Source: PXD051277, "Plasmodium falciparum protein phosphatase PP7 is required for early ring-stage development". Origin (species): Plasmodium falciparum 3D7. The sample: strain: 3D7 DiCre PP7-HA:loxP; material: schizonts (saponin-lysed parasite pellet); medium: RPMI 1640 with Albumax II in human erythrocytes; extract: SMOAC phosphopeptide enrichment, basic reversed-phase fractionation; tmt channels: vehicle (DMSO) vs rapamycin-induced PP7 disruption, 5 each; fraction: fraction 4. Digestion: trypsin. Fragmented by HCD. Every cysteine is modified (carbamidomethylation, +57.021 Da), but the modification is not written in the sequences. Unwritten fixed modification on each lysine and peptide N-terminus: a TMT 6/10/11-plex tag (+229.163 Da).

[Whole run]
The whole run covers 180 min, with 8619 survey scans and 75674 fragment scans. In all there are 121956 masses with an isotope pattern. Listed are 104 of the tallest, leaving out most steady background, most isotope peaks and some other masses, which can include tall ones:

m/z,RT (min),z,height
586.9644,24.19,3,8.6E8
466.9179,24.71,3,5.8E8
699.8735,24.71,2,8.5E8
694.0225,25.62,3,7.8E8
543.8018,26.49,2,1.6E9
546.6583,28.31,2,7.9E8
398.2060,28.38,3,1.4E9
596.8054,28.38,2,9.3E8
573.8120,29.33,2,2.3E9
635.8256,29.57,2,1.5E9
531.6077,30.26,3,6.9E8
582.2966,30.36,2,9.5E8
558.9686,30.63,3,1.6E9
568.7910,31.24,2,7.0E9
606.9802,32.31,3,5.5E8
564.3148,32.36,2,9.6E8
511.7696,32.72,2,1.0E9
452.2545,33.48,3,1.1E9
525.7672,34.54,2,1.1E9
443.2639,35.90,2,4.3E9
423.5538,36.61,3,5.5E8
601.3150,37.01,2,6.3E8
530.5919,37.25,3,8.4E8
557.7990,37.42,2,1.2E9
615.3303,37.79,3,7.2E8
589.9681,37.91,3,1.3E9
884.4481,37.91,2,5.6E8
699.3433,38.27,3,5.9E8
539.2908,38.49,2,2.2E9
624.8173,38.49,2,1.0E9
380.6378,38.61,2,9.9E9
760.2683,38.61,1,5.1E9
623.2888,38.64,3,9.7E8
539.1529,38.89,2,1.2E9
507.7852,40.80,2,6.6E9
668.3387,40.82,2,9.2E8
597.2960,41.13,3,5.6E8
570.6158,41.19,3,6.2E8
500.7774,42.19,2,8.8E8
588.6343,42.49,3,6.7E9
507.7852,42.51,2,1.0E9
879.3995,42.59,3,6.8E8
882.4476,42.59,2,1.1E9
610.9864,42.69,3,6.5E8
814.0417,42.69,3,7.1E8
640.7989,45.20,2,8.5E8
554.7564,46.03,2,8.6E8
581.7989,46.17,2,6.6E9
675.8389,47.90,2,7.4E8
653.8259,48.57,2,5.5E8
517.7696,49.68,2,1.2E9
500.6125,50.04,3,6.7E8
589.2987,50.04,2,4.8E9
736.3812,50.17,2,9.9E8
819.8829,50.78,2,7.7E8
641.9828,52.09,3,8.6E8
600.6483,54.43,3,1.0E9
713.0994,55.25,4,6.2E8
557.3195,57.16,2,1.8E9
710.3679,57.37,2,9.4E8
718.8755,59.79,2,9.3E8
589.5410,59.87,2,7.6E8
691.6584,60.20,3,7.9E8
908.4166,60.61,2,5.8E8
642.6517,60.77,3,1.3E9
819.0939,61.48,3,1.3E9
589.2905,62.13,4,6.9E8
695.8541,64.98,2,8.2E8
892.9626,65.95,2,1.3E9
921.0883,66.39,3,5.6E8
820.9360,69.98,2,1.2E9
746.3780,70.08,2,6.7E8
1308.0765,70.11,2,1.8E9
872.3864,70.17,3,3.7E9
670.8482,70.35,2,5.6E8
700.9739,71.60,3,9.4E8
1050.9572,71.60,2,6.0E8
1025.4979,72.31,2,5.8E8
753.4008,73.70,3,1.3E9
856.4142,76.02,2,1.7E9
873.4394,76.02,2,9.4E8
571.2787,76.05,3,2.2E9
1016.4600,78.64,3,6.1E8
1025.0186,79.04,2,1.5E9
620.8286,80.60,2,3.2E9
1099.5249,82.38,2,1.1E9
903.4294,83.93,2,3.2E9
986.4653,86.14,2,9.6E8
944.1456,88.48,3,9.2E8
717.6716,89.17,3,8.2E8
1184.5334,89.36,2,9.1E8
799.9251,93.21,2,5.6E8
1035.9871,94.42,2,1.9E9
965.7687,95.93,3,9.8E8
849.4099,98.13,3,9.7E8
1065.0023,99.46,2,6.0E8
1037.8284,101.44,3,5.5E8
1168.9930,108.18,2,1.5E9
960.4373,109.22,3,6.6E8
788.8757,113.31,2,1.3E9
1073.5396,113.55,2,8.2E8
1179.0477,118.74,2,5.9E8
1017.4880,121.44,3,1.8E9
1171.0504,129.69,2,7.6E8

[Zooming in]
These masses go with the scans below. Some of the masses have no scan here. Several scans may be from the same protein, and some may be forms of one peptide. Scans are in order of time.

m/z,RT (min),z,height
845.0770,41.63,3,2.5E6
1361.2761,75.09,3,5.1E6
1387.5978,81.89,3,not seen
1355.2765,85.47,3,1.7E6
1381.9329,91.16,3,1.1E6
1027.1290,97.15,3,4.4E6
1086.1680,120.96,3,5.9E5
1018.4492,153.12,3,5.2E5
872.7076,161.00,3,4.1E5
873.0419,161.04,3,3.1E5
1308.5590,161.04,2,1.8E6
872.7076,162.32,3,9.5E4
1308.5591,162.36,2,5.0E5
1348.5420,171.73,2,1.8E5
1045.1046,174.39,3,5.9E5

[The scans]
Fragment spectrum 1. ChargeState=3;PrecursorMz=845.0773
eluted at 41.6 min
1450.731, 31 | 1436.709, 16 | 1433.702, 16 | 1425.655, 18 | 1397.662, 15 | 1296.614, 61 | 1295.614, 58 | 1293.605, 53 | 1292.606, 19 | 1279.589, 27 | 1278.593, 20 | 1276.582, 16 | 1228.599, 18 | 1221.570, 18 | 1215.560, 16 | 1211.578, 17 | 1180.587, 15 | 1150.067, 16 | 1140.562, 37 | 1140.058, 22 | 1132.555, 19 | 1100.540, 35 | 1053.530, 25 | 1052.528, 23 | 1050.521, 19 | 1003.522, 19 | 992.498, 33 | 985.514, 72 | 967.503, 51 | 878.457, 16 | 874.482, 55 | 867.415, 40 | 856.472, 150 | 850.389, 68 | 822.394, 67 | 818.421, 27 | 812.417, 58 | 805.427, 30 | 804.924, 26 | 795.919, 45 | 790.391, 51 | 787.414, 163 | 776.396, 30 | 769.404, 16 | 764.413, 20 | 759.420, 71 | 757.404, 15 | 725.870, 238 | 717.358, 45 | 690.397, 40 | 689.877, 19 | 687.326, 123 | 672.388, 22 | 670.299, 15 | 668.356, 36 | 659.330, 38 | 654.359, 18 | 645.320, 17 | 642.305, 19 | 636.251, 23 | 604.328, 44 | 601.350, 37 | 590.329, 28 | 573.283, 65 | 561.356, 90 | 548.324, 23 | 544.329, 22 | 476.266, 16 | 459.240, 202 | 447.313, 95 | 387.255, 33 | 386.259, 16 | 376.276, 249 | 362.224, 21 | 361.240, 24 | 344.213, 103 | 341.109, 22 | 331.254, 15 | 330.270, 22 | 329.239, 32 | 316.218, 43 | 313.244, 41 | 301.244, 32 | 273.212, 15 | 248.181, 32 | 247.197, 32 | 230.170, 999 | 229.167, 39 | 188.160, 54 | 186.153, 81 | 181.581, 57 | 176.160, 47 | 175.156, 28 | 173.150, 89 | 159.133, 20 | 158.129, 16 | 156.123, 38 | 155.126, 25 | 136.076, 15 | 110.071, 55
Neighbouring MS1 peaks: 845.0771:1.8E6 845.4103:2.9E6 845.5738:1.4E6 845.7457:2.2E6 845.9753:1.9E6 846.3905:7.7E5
Peak identities: 376.276 -> y1 +K, 447.313 -> y2 +A, 561.356 -> y3 +N, 690.397 -> y4 +E, 344.213 -> b1 +N, 459.240 -> b2 +D, 573.283 -> b3 +N, 687.326 -> b4 +N, 850.389 -> b5 +Y, 604.328 -> b6++ +K, 668.356 -> b7++ +Q, 1450.731 -> b8 +D, 725.870 -> b8++, 790.391 -> b9++ +E, 544.329 -> y3-NH3, 672.388 -> y4-H2O, 759.420 -> y5-H3PO4, 856.472 -> y6-H3PO4, 985.514 -> y7-H3PO4, 1100.540 -> y8-H3PO4, 1228.599 -> y9-H3PO4, 670.299 -> b4-NH3, 1433.702 -> b8-NH3, 717.358 -> b8-NH3++, 316.218 -> a1, 659.330 -> a4, 822.394 -> a5, 812.417 -> parent-H3PO4+++, 601.350 -> internal KQD, 764.413 -> internal YKQD, 136.076 -> Imm-Y, 230.170 -> cleaved tag
Top candidate: NDNNYKQDEPS[+79.9663]ENAK
Confidence: firm, 99%
Lower-ranked matches: nothing close

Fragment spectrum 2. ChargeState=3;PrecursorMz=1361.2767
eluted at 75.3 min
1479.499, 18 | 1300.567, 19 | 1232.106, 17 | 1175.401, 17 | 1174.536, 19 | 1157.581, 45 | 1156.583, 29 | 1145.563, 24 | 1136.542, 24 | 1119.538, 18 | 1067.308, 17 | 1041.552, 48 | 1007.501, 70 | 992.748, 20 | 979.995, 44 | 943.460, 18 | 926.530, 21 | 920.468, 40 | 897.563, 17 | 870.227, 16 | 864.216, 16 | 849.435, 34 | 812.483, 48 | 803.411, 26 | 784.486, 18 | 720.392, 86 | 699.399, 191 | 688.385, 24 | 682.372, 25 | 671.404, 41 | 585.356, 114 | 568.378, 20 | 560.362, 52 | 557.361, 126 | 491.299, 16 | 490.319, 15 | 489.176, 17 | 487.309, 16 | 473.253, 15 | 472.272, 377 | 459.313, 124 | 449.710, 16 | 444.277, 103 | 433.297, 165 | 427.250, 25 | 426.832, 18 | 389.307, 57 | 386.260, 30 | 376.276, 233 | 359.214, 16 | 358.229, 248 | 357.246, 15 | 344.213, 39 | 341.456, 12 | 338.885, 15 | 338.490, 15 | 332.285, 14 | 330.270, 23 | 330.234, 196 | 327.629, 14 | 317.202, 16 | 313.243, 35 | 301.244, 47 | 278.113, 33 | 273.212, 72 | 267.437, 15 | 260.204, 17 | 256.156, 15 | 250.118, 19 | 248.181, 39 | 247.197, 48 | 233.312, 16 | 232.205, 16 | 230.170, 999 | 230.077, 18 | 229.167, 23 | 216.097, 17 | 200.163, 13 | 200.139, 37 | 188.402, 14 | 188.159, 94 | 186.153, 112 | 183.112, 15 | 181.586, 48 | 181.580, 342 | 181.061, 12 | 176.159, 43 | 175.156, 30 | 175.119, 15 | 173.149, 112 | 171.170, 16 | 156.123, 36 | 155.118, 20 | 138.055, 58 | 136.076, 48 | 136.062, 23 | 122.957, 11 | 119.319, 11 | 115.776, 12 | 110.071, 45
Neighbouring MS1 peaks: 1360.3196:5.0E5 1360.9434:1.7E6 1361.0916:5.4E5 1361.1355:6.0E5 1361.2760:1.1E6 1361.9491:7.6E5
Peak identities: 376.276 -> y1 +K, 358.229 -> b1 +Q, 472.272 -> b2 +N, 585.356 -> b3 +I, 699.399 -> b4 +N, 812.483 -> b5 +L, 926.530 -> b6 +N, 1041.552 -> b7 +D, 1156.583 -> b8 +D, 979.995 -> b13++, 459.313 -> y2-CH4SO, 560.362 -> y3-CH4SO, 720.392 -> y4-CH4SO, 849.435 -> y5-CH4SO, 920.468 -> y6-CH4SO, 1007.501 -> y7-CH4SO, 1136.542 -> y8-CH4SO, 682.372 -> b4-NH3, 330.234 -> a1, 444.277 -> a2, 557.361 -> a3, 671.404 -> a4, 784.486 -> a5, 688.385 -> internal DNTK, 136.076 -> Imm-Y, 230.170 -> cleaved tag, 1157.581 -> b8 iso1
Top candidate: QNINLNDDNTKDDASNYNY[+79.9663]EESAECTM[+15.9949]K at M+2
Confidence: speculative, 35%
Lower-ranked matches: QNINLNDDNTKDDASNY[+79.9663]NYEESAECTM[+15.9949]K at M+2 (speculative, 20%); QNINLNDDNTKDDASNYNYEES[+79.9663]AECTM[+15.9949]K at M+2 (speculative, 15%); QNINLNDDNTKDDASNYNYEESAECT[+79.9663]M[+15.9949]K at M+2 (speculative, 10%)
These differ only in where the modification sits.

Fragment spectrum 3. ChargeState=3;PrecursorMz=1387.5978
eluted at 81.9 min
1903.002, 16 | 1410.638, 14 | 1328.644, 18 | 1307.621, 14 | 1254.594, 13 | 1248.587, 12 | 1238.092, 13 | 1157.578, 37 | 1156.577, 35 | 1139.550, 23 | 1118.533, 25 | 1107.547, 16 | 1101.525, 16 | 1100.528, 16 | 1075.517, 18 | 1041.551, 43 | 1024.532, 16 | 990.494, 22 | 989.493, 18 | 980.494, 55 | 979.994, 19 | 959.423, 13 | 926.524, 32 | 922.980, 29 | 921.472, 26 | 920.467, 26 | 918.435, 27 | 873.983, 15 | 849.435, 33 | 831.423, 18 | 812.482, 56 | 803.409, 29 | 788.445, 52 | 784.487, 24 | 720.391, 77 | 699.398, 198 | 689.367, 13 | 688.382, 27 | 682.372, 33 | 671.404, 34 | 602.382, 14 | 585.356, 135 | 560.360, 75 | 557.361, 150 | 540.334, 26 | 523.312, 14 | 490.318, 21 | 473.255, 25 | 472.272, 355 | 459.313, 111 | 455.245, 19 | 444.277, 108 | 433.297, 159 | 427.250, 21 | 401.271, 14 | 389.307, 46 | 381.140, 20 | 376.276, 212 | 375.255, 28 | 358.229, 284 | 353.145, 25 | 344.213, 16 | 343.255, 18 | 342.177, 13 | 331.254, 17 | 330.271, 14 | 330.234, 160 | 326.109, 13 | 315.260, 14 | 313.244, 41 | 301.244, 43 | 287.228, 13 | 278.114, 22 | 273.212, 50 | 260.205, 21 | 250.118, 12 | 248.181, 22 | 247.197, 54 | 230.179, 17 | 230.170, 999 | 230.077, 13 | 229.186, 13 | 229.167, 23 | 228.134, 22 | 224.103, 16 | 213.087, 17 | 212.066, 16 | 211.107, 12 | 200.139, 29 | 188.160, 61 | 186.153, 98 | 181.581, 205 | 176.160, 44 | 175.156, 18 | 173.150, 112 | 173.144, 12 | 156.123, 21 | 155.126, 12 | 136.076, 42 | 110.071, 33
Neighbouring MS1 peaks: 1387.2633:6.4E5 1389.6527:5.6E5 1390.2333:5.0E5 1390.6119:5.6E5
Peak identities: 376.276 -> y1 +K, 523.312 -> y2 +M[+15.9949], 358.229 -> b1 +Q, 472.272 -> b2 +N, 585.356 -> b3 +I, 699.398 -> b4 +N, 812.482 -> b5 +L, 926.524 -> b6 +N, 1041.551 -> b7 +D, 1156.577 -> b8 +D, 979.994 -> b13++, 1254.594 -> b18++, 459.313 -> y2-CH4SO, 560.360 -> y3-CH4SO, 720.391 -> y4-CH4SO, 849.435 -> y5-CH4SO, 920.467 -> y6-CH4SO, 455.245 -> b2-NH3, 682.372 -> b4-NH3, 1024.532 -> b7-NH3, 1139.550 -> b8-NH3, 1107.547 -> b16-NH3++, 330.234 -> a1, 444.277 -> a2, 557.361 -> a3, 671.404 -> a4, 784.487 -> a5, 342.177 -> internal NIN, 688.382 -> internal DNTK, 689.367 -> internal TKDD, 136.076 -> Imm-Y, 230.170 -> cleaved tag, 921.472 -> y6-CH4SO iso1, 980.494 -> b13++ iso1, 1157.578 -> b8 iso1
Top candidate: QNINLNDDNTKDDASNYNY[+79.9663]EES[+79.9663]AECTM[+15.9949]K at M+1
Confidence: speculative, 25%
Lower-ranked matches: QNINLNDDNTKDDASNY[+79.9663]NY[+79.9663]EESAECTM[+15.9949]K at M+1 (speculative, 20%); QNINLNDDNTKDDASNYNYEES[+79.9663]AECT[+79.9663]M[+15.9949]K at M+1 (speculative, 15%); QNINLNDDNTKDDASNYNY[+79.9663]EESAECT[+79.9663]M[+15.9949]K at M+1 (speculative, 10%)
These differ only in where the modification sits.

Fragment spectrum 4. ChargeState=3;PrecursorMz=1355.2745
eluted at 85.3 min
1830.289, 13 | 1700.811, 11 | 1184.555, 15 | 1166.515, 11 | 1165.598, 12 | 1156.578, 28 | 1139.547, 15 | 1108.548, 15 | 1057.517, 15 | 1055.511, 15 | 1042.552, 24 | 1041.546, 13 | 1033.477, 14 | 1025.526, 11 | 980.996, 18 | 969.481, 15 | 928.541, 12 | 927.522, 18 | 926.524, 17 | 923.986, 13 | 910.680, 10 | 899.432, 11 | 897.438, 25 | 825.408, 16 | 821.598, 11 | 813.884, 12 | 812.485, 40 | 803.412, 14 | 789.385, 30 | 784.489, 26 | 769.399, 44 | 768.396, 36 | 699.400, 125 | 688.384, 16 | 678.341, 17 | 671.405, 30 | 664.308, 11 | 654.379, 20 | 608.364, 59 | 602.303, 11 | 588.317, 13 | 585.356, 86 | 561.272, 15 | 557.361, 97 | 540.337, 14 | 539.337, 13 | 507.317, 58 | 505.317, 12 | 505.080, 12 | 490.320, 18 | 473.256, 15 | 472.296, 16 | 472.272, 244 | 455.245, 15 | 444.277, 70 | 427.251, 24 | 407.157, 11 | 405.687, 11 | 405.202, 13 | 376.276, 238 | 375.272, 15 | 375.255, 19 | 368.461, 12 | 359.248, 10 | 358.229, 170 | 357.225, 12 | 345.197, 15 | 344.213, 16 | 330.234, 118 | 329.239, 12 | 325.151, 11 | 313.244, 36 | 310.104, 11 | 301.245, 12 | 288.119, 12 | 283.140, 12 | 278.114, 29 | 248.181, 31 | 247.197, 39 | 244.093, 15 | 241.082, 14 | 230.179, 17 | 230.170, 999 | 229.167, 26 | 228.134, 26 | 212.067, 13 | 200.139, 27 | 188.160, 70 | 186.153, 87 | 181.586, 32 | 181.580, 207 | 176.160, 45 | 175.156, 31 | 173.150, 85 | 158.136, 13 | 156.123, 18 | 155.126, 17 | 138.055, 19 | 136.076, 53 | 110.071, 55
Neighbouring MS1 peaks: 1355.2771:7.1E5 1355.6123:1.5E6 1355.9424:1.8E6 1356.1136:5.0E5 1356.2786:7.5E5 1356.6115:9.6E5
Peak identities: 376.276 -> y1 +K, 507.317 -> y2 +M, 608.364 -> y3 +T, 768.396 -> y4 +C, 897.438 -> y5 +E, 1055.511 -> y7 +SA, 1184.555 -> y8 +E, 358.229 -> b1 +Q, 472.272 -> b2 +N, 585.356 -> b3 +I, 699.400 -> b4 +N, 812.485 -> b5 +L, 926.524 -> b6 +N, 1041.546 -> b7 +D, 1156.578 -> b8 +D, 359.248 -> y1-NH3, 455.245 -> b2-NH3, 1139.547 -> b8-NH3, 330.234 -> a1, 444.277 -> a2, 557.361 -> a3, 671.405 -> a4, 784.489 -> a5, 288.119 -> internal ESA, 588.317 -> internal KDD, 688.384 -> internal DNTK, 136.076 -> Imm-Y, 230.170 -> cleaved tag, 927.522 -> b6 iso1
Top candidate: QNINLNDDNTKDDASNYNY[+79.9663]EESAECTMK
Confidence: tentative, 40%
Lower-ranked matches: QNINLNDDNTKDDASNY[+79.9663]NYEESAECTMK (tentative, 40%); QNINLNDDNTKDDAS[+79.9663]NYNYEESAECTMK (speculative, 10%); QNINLNDDNT[+79.9663]KDDASNYNYEESAECTMK (speculative, 5%)
These differ only in where the modification sits.

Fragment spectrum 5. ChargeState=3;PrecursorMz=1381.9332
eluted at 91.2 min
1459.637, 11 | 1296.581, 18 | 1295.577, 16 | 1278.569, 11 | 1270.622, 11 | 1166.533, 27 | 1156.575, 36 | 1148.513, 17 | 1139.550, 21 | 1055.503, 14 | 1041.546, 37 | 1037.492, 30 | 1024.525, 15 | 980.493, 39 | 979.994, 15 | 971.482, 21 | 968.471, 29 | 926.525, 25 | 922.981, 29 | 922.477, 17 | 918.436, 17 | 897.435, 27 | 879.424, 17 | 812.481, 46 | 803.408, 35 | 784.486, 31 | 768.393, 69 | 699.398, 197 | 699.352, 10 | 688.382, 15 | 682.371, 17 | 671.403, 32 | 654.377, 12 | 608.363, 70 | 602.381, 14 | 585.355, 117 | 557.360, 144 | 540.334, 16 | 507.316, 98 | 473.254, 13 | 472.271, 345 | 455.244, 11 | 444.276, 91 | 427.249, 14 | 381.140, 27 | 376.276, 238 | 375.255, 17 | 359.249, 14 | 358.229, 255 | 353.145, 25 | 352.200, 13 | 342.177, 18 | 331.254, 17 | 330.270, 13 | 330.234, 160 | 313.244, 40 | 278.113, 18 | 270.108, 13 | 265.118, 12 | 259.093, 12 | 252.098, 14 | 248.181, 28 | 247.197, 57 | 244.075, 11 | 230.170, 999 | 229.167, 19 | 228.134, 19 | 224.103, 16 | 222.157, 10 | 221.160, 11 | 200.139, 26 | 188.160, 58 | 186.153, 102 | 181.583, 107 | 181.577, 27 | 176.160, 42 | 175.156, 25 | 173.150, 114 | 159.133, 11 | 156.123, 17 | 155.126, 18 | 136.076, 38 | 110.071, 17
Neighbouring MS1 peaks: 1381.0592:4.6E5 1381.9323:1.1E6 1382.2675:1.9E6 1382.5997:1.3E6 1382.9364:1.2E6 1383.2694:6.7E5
Peak identities: 376.276 -> y1 +K, 507.316 -> y2 +M, 608.363 -> y3 +T, 768.393 -> y4 +C, 897.435 -> y5 +E, 968.471 -> y6 +A, 1055.503 -> y7 +S, 358.229 -> b1 +Q, 472.271 -> b2 +N, 585.355 -> b3 +I, 699.398 -> b4 +N, 812.481 -> b5 +L, 926.525 -> b6 +N, 1041.546 -> b7 +D, 1156.575 -> b8 +D, 1270.622 -> b9 +N, 922.477 -> b12++ +TKD, 979.994 -> b13++ +D, 359.249 -> y1-NH3, 879.424 -> y5-H2O, 1037.492 -> y7-H2O, 1166.533 -> y8-H2O, 1295.577 -> y9-H2O, 455.244 -> b2-NH3, 682.371 -> b4-NH3, 1024.525 -> b7-NH3, 1139.550 -> b8-NH3, 971.482 -> b13-NH3++, 330.234 -> a1, 444.276 -> a2, 557.360 -> a3, 671.403 -> a4, 784.486 -> a5, 200.139 -> internal NI-CO, 228.134 -> internal NI, 259.093 -> internal EE, 342.177 -> internal NIN, 688.382 -> internal DNTK, 136.076 -> Imm-Y, 230.170 -> cleaved tag, 922.981 -> b12++ iso1, 1296.581 -> y9-H2O iso1
Top candidate: QNINLNDDNTKDDASNY[+79.9663]NY[+79.9663]EESAECTMK
Confidence: speculative, 25%
Lower-ranked matches: QNINLNDDNTKDDAS[+79.9663]NYNYEES[+79.9663]AECTMK (speculative, 15%); QNINLNDDNTKDDASNY[+79.9663]NYEES[+79.9663]AECTMK (speculative, 15%); QNINLNDDNTKDDAS[+79.9663]NY[+79.9663]NYEESAECTMK (speculative, 15%)
These differ only in where the modification sits.

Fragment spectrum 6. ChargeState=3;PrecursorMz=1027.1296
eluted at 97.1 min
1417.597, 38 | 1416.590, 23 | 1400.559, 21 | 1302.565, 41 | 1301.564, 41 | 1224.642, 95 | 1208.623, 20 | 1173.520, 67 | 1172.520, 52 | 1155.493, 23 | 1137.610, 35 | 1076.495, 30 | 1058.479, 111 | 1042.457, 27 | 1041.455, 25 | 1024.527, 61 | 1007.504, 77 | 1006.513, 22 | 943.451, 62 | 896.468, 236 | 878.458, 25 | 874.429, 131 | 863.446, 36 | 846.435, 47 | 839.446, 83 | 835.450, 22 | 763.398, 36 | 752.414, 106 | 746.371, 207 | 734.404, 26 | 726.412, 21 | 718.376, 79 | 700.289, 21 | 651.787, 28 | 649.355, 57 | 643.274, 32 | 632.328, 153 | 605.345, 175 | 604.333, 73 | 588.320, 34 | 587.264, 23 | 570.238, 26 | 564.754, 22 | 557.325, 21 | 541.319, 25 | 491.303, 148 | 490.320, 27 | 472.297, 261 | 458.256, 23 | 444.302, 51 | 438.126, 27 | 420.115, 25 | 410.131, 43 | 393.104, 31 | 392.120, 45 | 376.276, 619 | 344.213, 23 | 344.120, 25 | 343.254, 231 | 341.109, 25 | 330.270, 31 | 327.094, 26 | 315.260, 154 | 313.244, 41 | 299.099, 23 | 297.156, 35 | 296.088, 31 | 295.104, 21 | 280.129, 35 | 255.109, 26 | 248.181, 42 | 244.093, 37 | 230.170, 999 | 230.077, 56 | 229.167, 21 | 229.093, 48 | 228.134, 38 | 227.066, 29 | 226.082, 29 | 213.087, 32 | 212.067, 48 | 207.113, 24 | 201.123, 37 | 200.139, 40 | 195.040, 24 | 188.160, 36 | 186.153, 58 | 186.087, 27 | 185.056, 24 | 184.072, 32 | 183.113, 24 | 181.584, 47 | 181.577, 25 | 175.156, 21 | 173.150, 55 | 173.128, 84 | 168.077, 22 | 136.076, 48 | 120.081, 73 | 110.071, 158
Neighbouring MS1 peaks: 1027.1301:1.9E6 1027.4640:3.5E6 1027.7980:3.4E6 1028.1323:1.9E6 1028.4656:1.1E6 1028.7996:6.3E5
Peak identities: 376.276 -> y1 +K, 491.303 -> y2 +D, 605.345 -> y3 +N, 752.414 -> y4 +F, 839.446 -> y5 +S, 896.468 -> y6 +G, 1024.527 -> y7 +Q, 1137.610 -> y8 +L, 1224.642 -> y9 +S, 343.254 -> b1 +I, 472.297 -> b2 +E, 632.328 -> b3 +C, 746.371 -> b4 +N, 874.429 -> b5 +Q, 588.320 -> y3-NH3, 734.404 -> y4-H2O, 878.458 -> y6-H2O, 1006.513 -> y7-H2O, 1007.504 -> y7-NH3, 943.451 -> b6-H3PO4, 1058.479 -> b7-H3PO4, 1172.520 -> b8-H3PO4, 1301.564 -> b9-H3PO4, 1416.590 -> b10-H3PO4, 315.260 -> a1, 444.302 -> a2, 604.333 -> a3, 718.376 -> a4, 846.435 -> a5, 173.128 -> internal IS-CO, 183.113 -> internal IS-H2O, 186.087 -> internal QG, 200.139 -> internal NI-CO, 201.123 -> internal IS, 226.082 -> internal NE-H2O, 228.134 -> internal NI, 229.093 -> internal NN, 230.077 -> internal DN, 244.093 -> internal NE, 344.120 -> internal DNN, 120.081 -> Imm-F, 230.170 -> cleaved tag, 1173.520 -> b8-H3PO4 iso1, 1302.565 -> b9-H3PO4 iso1, 1417.597 -> b10-H3PO4 iso1
Top candidate: IECNQS[+79.9663]DNEDNNISLQGSFNDK
Confidence: firm, 99%
Lower-ranked matches: nothing close

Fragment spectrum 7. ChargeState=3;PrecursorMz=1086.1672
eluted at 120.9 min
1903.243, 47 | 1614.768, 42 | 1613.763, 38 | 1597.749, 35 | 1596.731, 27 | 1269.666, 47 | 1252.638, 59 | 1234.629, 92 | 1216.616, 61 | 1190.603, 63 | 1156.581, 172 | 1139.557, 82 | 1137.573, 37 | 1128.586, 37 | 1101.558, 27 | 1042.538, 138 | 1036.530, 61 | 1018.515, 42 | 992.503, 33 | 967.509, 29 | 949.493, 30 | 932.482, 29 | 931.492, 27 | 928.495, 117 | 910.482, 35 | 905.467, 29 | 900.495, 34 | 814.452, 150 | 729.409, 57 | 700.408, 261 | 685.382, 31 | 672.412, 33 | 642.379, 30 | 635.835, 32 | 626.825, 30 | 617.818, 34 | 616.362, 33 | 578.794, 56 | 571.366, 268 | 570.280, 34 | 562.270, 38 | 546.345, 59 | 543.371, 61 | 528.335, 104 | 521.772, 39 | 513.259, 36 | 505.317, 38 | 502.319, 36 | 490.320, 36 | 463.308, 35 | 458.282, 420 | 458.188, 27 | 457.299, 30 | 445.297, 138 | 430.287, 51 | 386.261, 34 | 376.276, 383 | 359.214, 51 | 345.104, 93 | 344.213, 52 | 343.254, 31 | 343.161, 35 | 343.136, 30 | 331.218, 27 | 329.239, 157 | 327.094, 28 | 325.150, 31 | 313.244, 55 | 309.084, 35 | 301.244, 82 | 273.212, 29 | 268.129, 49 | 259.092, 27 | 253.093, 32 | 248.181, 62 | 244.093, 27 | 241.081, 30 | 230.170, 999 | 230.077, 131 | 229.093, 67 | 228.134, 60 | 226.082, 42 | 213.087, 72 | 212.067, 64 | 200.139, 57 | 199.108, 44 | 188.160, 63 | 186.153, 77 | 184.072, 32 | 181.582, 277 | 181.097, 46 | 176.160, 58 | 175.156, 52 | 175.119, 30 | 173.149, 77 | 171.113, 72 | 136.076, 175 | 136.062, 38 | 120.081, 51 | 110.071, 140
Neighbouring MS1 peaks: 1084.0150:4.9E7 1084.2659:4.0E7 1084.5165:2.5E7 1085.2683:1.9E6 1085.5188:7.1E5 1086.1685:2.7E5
Peak identities: 376.276 -> y1 +K, 329.239 -> b1 +V, 458.282 -> b2 +E, 571.366 -> b3 +I, 700.408 -> b4 +E, 814.452 -> b5 +N, 928.495 -> b6 +N, 1042.538 -> b7 +N, 1156.581 -> b8 +N, 1269.666 -> b9 +I, 1613.763 -> b12 +NDD, 445.297 -> y2-H3PO4, 546.345 -> y3-H3PO4, 967.509 -> y7-H3PO4, 910.482 -> b6-H2O, 1139.557 -> b8-NH3, 1252.638 -> b9-NH3, 1596.731 -> b12-NH3, 301.244 -> a1, 430.287 -> a2, 543.371 -> a3, 672.412 -> a4, 900.495 -> a6, 1128.586 -> a8, 343.136 -> internal NNN, 343.161 -> internal IND, 345.104 -> internal NDD, 458.188 -> internal INDD, 136.076 -> Imm-Y, 230.170 -> cleaved tag, 1614.768 -> b12 iso1
Top candidate: VEIENNNNINDDVLPTS[+79.9663]GYSNTS[+79.9663]K at M+1
Confidence: tentative, 40%
Lower-ranked matches: VEIENNNNINDDVLPT[+79.9663]SGYSNTS[+79.9663]K at M+1 (speculative, 25%); VEIENNNNINDDVLPTS[+79.9663]GYSNT[+79.9663]SK at M+1 (speculative, 10%); VEIENNNNINDDVLPTS[+79.9663]GYS[+79.9663]NTSK at M+1 (speculative, 5%)
These differ only in where the modification sits.

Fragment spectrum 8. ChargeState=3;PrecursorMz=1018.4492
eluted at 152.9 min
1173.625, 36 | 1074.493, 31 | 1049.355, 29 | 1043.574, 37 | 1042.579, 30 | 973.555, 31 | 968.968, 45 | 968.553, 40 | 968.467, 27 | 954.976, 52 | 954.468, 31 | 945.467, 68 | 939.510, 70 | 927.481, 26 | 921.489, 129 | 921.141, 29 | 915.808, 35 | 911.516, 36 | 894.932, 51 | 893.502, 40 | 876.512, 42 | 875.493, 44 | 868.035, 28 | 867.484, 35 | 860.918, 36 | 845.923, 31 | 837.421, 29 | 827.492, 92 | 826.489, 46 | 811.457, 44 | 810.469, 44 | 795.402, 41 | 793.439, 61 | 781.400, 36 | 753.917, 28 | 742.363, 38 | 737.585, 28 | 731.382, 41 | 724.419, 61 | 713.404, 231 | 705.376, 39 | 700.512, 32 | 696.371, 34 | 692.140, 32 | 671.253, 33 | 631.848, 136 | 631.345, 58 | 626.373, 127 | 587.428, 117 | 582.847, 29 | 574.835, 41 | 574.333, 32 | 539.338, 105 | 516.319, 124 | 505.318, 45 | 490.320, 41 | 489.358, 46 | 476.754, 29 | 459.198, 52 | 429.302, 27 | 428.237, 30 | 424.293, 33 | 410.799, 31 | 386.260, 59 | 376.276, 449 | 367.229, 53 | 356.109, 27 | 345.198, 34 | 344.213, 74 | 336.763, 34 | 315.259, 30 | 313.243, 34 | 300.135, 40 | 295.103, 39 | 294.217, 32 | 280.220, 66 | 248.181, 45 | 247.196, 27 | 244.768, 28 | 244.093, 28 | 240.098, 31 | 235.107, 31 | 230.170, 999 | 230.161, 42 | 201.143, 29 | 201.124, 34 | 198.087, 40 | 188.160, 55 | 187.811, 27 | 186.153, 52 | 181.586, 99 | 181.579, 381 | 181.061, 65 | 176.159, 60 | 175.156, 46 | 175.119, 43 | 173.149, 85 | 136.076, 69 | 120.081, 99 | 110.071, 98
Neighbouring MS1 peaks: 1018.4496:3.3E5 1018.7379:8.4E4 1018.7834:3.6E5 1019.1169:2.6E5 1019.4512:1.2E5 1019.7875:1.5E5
Peak identities: 376.276 -> y1 +K, 539.338 -> y2 +Y, 626.373 -> y3 +S, 713.404 -> y4 +S, 826.489 -> y5 +L, 973.555 -> y6 +F, 587.428 -> b1 +K, 294.217 -> b1++, 700.512 -> b2 +I, 424.293 -> b3++ +F, 696.371 -> y4-NH3, 1042.579 -> y7-H3PO4, 516.319 -> b5-H3PO4++, 631.345 -> b7-H3PO4++, 120.081 -> Imm-F, 136.076 -> Imm-Y, 230.170 -> cleaved tag, 1043.574 -> y7-H3PO4 iso1
Top candidate: KIFS[+79.9663]DDDES[+79.9663]EES[+79.9663]FLSSYK
Confidence: good, 95%
Lower-ranked matches: nothing close

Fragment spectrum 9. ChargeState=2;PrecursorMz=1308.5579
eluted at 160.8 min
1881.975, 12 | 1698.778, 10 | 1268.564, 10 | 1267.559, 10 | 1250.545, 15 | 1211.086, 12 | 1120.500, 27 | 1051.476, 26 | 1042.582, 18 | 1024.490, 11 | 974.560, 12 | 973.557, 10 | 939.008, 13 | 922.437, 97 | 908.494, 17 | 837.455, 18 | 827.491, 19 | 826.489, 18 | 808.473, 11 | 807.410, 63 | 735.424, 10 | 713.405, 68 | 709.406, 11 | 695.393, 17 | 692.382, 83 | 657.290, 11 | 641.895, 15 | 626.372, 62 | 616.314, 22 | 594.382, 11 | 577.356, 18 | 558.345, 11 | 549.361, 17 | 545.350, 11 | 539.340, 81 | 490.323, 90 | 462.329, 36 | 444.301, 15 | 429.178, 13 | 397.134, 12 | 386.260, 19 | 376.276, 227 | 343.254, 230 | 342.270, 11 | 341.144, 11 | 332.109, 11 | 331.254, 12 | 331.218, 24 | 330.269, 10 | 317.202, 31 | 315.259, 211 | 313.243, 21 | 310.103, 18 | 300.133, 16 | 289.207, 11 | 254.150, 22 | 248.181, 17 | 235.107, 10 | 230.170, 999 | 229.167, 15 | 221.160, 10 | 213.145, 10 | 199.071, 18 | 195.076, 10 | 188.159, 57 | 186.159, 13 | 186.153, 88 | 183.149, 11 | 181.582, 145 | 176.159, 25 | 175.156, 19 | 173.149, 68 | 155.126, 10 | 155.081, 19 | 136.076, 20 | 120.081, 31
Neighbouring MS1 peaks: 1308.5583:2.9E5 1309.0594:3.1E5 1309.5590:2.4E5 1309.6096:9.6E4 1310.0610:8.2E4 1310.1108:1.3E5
Against scan 8, this peptide measures about 437.22 Da lighter. Shared peaks include scan 8's y1, y2, y3, y4, y5 and y6.
Peak identities: 376.276 -> y1 +K, 539.340 -> y2 +Y, 626.372 -> y3 +S, 713.405 -> y4 +S, 826.489 -> y5 +L, 973.557 -> y6 +F, 343.254 -> b1 +I, 490.323 -> b2 +F, 577.356 -> b3 +S, 692.382 -> b4 +D, 807.410 -> b5 +D, 922.437 -> b6 +D, 1051.476 -> b7 +E, 695.393 -> y4-H2O, 808.473 -> y5-H2O, 1042.582 -> y7-H3PO4, 1120.500 -> b8-H3PO4, 315.259 -> a1, 462.329 -> a2, 549.361 -> a3, 235.107 -> internal FS, 120.081 -> Imm-F, 136.076 -> Imm-Y, 230.170 -> cleaved tag, 827.491 -> y5 iso1, 974.560 -> y6 iso1
Top candidate: IFSDDDES[+79.9663]EES[+79.9663]FLSSYK
Confidence: firm, 99%
Lower-ranked matches: nothing close

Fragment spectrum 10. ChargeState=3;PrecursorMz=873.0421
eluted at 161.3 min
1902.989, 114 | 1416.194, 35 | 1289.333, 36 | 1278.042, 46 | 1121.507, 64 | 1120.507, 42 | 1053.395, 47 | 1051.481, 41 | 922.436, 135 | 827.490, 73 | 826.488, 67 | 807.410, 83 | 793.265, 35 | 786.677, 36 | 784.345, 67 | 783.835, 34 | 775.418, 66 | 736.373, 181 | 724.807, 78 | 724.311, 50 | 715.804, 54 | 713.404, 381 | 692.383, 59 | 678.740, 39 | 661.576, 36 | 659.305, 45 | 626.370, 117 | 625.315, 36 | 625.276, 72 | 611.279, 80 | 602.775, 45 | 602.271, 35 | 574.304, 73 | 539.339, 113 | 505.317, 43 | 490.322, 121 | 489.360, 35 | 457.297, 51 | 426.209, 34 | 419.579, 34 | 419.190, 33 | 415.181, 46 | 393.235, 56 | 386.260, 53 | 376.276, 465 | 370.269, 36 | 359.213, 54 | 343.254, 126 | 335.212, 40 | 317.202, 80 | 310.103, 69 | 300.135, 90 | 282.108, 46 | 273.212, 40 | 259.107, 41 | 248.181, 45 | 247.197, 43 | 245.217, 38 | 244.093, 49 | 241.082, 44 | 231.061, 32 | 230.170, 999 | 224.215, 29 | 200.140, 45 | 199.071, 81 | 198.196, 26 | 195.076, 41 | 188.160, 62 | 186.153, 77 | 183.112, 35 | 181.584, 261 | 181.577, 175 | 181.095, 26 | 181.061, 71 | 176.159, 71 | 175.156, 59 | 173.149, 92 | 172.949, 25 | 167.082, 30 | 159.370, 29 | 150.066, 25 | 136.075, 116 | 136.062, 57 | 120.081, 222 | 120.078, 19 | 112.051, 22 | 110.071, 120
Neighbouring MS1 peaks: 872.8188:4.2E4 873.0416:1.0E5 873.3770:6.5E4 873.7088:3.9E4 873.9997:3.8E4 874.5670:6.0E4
Peak identities: 376.276 -> y1 +K, 539.339 -> y2 +Y, 626.370 -> y3 +S, 713.404 -> y4 +S, 826.488 -> y5 +L, 343.254 -> b1 +I, 490.322 -> b2 +F, 692.383 -> b4 +SD, 807.410 -> b5 +D, 922.436 -> b6 +D, 1051.481 -> b7 +E, 1120.507 -> b8-H3PO4, 120.081 -> Imm-F, 136.075 -> Imm-Y, 230.170 -> cleaved tag, 827.490 -> y5 iso1, 1121.507 -> b8-H3PO4 iso1
Top candidate: IFSDDDES[+79.9663]EES[+79.9663]FLSSYK at M+1
Confidence: firm, 99%
Lower-ranked matches: nothing close

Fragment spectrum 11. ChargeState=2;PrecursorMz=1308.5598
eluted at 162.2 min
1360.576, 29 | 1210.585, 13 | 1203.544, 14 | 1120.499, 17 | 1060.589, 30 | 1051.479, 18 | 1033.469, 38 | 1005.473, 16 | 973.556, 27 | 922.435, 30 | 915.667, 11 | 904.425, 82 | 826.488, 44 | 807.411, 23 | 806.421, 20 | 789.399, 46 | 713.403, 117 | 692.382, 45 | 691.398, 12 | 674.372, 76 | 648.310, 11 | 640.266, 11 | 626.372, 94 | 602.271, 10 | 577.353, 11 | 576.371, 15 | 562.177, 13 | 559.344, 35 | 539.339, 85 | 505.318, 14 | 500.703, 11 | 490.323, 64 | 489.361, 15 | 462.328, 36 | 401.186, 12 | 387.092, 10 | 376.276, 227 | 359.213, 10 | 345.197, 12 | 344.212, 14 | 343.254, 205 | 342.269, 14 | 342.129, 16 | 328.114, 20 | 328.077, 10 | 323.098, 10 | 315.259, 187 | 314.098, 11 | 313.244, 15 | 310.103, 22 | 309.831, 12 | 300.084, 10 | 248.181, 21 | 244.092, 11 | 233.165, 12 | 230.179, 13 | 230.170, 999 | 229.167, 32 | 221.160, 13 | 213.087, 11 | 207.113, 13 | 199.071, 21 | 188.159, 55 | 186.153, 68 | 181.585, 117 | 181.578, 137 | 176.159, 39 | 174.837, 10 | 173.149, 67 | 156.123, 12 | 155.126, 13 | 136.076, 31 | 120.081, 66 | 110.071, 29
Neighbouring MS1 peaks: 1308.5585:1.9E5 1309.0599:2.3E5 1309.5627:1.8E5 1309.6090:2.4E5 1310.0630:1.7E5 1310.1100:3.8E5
Same precursor as scan 9. Shared peaks include scan 9's b6, b7, y1, y2, y3, y4, y5 and y6.
Peak identities: 376.276 -> y1 +K, 539.339 -> y2 +Y, 626.372 -> y3 +S, 713.403 -> y4 +S, 826.488 -> y5 +L, 973.556 -> y6 +F, 343.254 -> b1 +I, 490.323 -> b2 +F, 577.353 -> b3 +S, 692.382 -> b4 +D, 807.411 -> b5 +D, 922.435 -> b6 +D, 1051.479 -> b7 +E, 559.344 -> b3-H2O, 674.372 -> b4-H2O, 789.399 -> b5-H2O, 904.425 -> b6-H2O, 1033.469 -> b7-H2O, 1120.499 -> b8-H3PO4, 315.259 -> a1, 462.328 -> a2, 120.081 -> Imm-F, 136.076 -> Imm-Y, 230.170 -> cleaved tag
Top candidate: IFSDDDES[+79.9663]EES[+79.9663]FLSSYK
Confidence: firm, 99%
Lower-ranked matches: nothing close

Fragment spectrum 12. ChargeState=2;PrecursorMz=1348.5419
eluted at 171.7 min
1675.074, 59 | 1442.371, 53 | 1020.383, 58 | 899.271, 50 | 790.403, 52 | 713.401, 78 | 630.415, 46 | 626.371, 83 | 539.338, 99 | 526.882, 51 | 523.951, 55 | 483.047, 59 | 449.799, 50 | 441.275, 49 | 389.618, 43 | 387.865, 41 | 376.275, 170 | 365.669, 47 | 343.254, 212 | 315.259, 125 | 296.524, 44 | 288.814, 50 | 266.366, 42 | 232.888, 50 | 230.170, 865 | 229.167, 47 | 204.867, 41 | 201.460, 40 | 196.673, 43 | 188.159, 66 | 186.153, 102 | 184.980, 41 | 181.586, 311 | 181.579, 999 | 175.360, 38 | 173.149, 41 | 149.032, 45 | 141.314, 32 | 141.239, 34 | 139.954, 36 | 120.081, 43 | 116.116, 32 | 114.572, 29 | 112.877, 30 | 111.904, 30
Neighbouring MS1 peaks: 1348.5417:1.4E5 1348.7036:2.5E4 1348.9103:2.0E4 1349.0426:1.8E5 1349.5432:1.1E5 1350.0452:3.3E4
Relative to scan 11, this peptide measures about 79.96 Da heavier. The peaks in common include scan 11's b1, y1, y2, y3 and y4.
Peak identities: 376.275 -> y1 +K, 539.338 -> y2 +Y, 626.371 -> y3 +S, 713.401 -> y4 +S, 1020.383 -> y14++, 343.254 -> b1 +I, 315.259 -> a1, 120.081 -> Imm-F, 230.170 -> cleaved tag
Top candidate: IFS[+79.9663]DDDES[+79.9663]EES[+79.9663]FLSSYK
Confidence: tentative, 55%
Lower-ranked matches: nothing close

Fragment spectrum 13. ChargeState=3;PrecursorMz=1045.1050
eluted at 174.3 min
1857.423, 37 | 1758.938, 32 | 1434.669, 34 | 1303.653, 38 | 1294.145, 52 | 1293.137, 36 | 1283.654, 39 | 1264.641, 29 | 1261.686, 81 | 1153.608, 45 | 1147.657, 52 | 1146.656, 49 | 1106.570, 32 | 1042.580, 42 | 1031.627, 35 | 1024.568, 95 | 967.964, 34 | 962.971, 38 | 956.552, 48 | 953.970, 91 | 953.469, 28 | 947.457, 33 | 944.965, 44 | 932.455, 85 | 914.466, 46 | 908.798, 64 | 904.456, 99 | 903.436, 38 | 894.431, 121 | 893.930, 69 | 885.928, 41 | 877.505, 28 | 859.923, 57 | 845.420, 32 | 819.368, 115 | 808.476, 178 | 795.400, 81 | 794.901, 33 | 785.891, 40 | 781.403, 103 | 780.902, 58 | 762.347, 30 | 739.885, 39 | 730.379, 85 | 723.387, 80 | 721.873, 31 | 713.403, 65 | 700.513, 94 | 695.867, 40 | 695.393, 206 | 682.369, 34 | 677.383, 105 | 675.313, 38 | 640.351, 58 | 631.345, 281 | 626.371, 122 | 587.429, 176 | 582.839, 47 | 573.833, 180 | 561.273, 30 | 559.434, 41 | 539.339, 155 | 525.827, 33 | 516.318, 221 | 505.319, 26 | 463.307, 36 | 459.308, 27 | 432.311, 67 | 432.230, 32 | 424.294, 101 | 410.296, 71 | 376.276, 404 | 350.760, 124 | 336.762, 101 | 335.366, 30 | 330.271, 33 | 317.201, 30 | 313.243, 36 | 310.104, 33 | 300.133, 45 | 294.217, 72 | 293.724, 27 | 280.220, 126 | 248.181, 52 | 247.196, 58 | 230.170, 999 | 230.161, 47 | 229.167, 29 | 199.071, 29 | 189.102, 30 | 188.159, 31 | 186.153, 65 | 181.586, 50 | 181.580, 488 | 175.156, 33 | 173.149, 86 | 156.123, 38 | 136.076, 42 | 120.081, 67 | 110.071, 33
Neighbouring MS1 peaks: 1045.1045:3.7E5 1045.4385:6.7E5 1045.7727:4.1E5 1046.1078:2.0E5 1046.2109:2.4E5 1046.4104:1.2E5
Relative to scan 8, this peptide measures about 79.97 Da heavier. Recurring here: scan 8's b1, b1++, b2, b3++, y1, y2 and y3.
Peak identities: 376.276 -> y1 +K, 539.339 -> y2 +Y, 626.371 -> y3 +S, 587.429 -> b1 +K, 294.217 -> b1++, 700.513 -> b2 +I, 350.760 -> b2++, 424.294 -> b3++ +F, 695.393 -> y4-H3PO4, 808.476 -> y5-H3PO4, 1031.627 -> b5-H3PO4, 516.318 -> b5-H3PO4++, 1146.656 -> b6-H3PO4, 573.833 -> b6-H3PO4++, 1261.686 -> b7-H3PO4, 631.345 -> b7-H3PO4++, 695.867 -> b8-H3PO4++, 559.434 -> a1, 120.081 -> Imm-F, 136.076 -> Imm-Y, 230.170 -> cleaved tag, 1147.657 -> b6-H3PO4 iso1
Top candidate: KIFS[+79.9663]DDDES[+79.9663]EES[+79.9663]FLS[+79.9663]SYK
Confidence: fair, 65%
Lower-ranked matches: nothing close

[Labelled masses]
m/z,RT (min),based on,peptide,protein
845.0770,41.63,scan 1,NDNNYKQDEPS[+79.9663]ENAK,"MCL1 domain-containing protein, putative (Q8IER6)"
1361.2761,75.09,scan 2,QNINLNDDNTKDDASNYNY[+79.9663]EESAECTM[+15.9949]K at M+2 (site uncertain),"MCL1 domain-containing protein, putative (Q8IER6)"
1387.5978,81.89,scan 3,QNINLNDDNTKDDASNYNY[+79.9663]EES[+79.9663]AECTM[+15.9949]K at M+1 (only a guess),"MCL1 domain-containing protein, putative (Q8IER6), if the peptide is right"
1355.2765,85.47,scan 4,QNINLNDDNTKDDASNYNY[+79.9663]EESAECTMK (site uncertain),"MCL1 domain-containing protein, putative (Q8IER6)"
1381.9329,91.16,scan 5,QNINLNDDNTKDDASNY[+79.9663]NY[+79.9663]EESAECTMK (only a guess),"MCL1 domain-containing protein, putative (Q8IER6), if the peptide is right"
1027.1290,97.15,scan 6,IECNQS[+79.9663]DNEDNNISLQGSFNDK,"MCL1 domain-containing protein, putative (Q8IER6)"
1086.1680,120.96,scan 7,VEIENNNNINDDVLPTS[+79.9663]GYSNTS[+79.9663]K at M+1 (only a guess),"MCL1 domain-containing protein, putative (Q8IER6), if the peptide is right"
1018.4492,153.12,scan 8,KIFS[+79.9663]DDDES[+79.9663]EES[+79.9663]FLSSYK,"MCL1 domain-containing protein, putative (Q8IER6)"
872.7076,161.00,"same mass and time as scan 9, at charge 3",IFSDDDES[+79.9663]EES[+79.9663]FLSSYK,"MCL1 domain-containing protein, putative (Q8IER6)"
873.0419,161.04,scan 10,IFSDDDES[+79.9663]EES[+79.9663]FLSSYK at M+1,"MCL1 domain-containing protein, putative (Q8IER6)"
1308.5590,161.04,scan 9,IFSDDDES[+79.9663]EES[+79.9663]FLSSYK,"MCL1 domain-containing protein, putative (Q8IER6)"
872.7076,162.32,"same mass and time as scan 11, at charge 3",IFSDDDES[+79.9663]EES[+79.9663]FLSSYK,"MCL1 domain-containing protein, putative (Q8IER6)"
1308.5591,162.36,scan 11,IFSDDDES[+79.9663]EES[+79.9663]FLSSYK,"MCL1 domain-containing protein, putative (Q8IER6)"
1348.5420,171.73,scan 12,IFS[+79.9663]DDDES[+79.9663]EES[+79.9663]FLSSYK (uncertain),"MCL1 domain-containing protein, putative (Q8IER6), if the peptide is right"
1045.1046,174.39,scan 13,KIFS[+79.9663]DDDES[+79.9663]EES[+79.9663]FLS[+79.9663]SYK (uncertain),"MCL1 domain-containing protein, putative (Q8IER6), if the peptide is right"

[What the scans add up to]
- Scans 1, 2, 4, 6, 8, 9, 10 and 11: 5 peptides of MCL1 domain-containing protein, putative (PF3D7_1305000, Q8IER6). These scans cover residues 418-439, 556-573 and 601-643 of its 1479 residues. Scans 3, 5, 7, 12 and 13 may belong here too.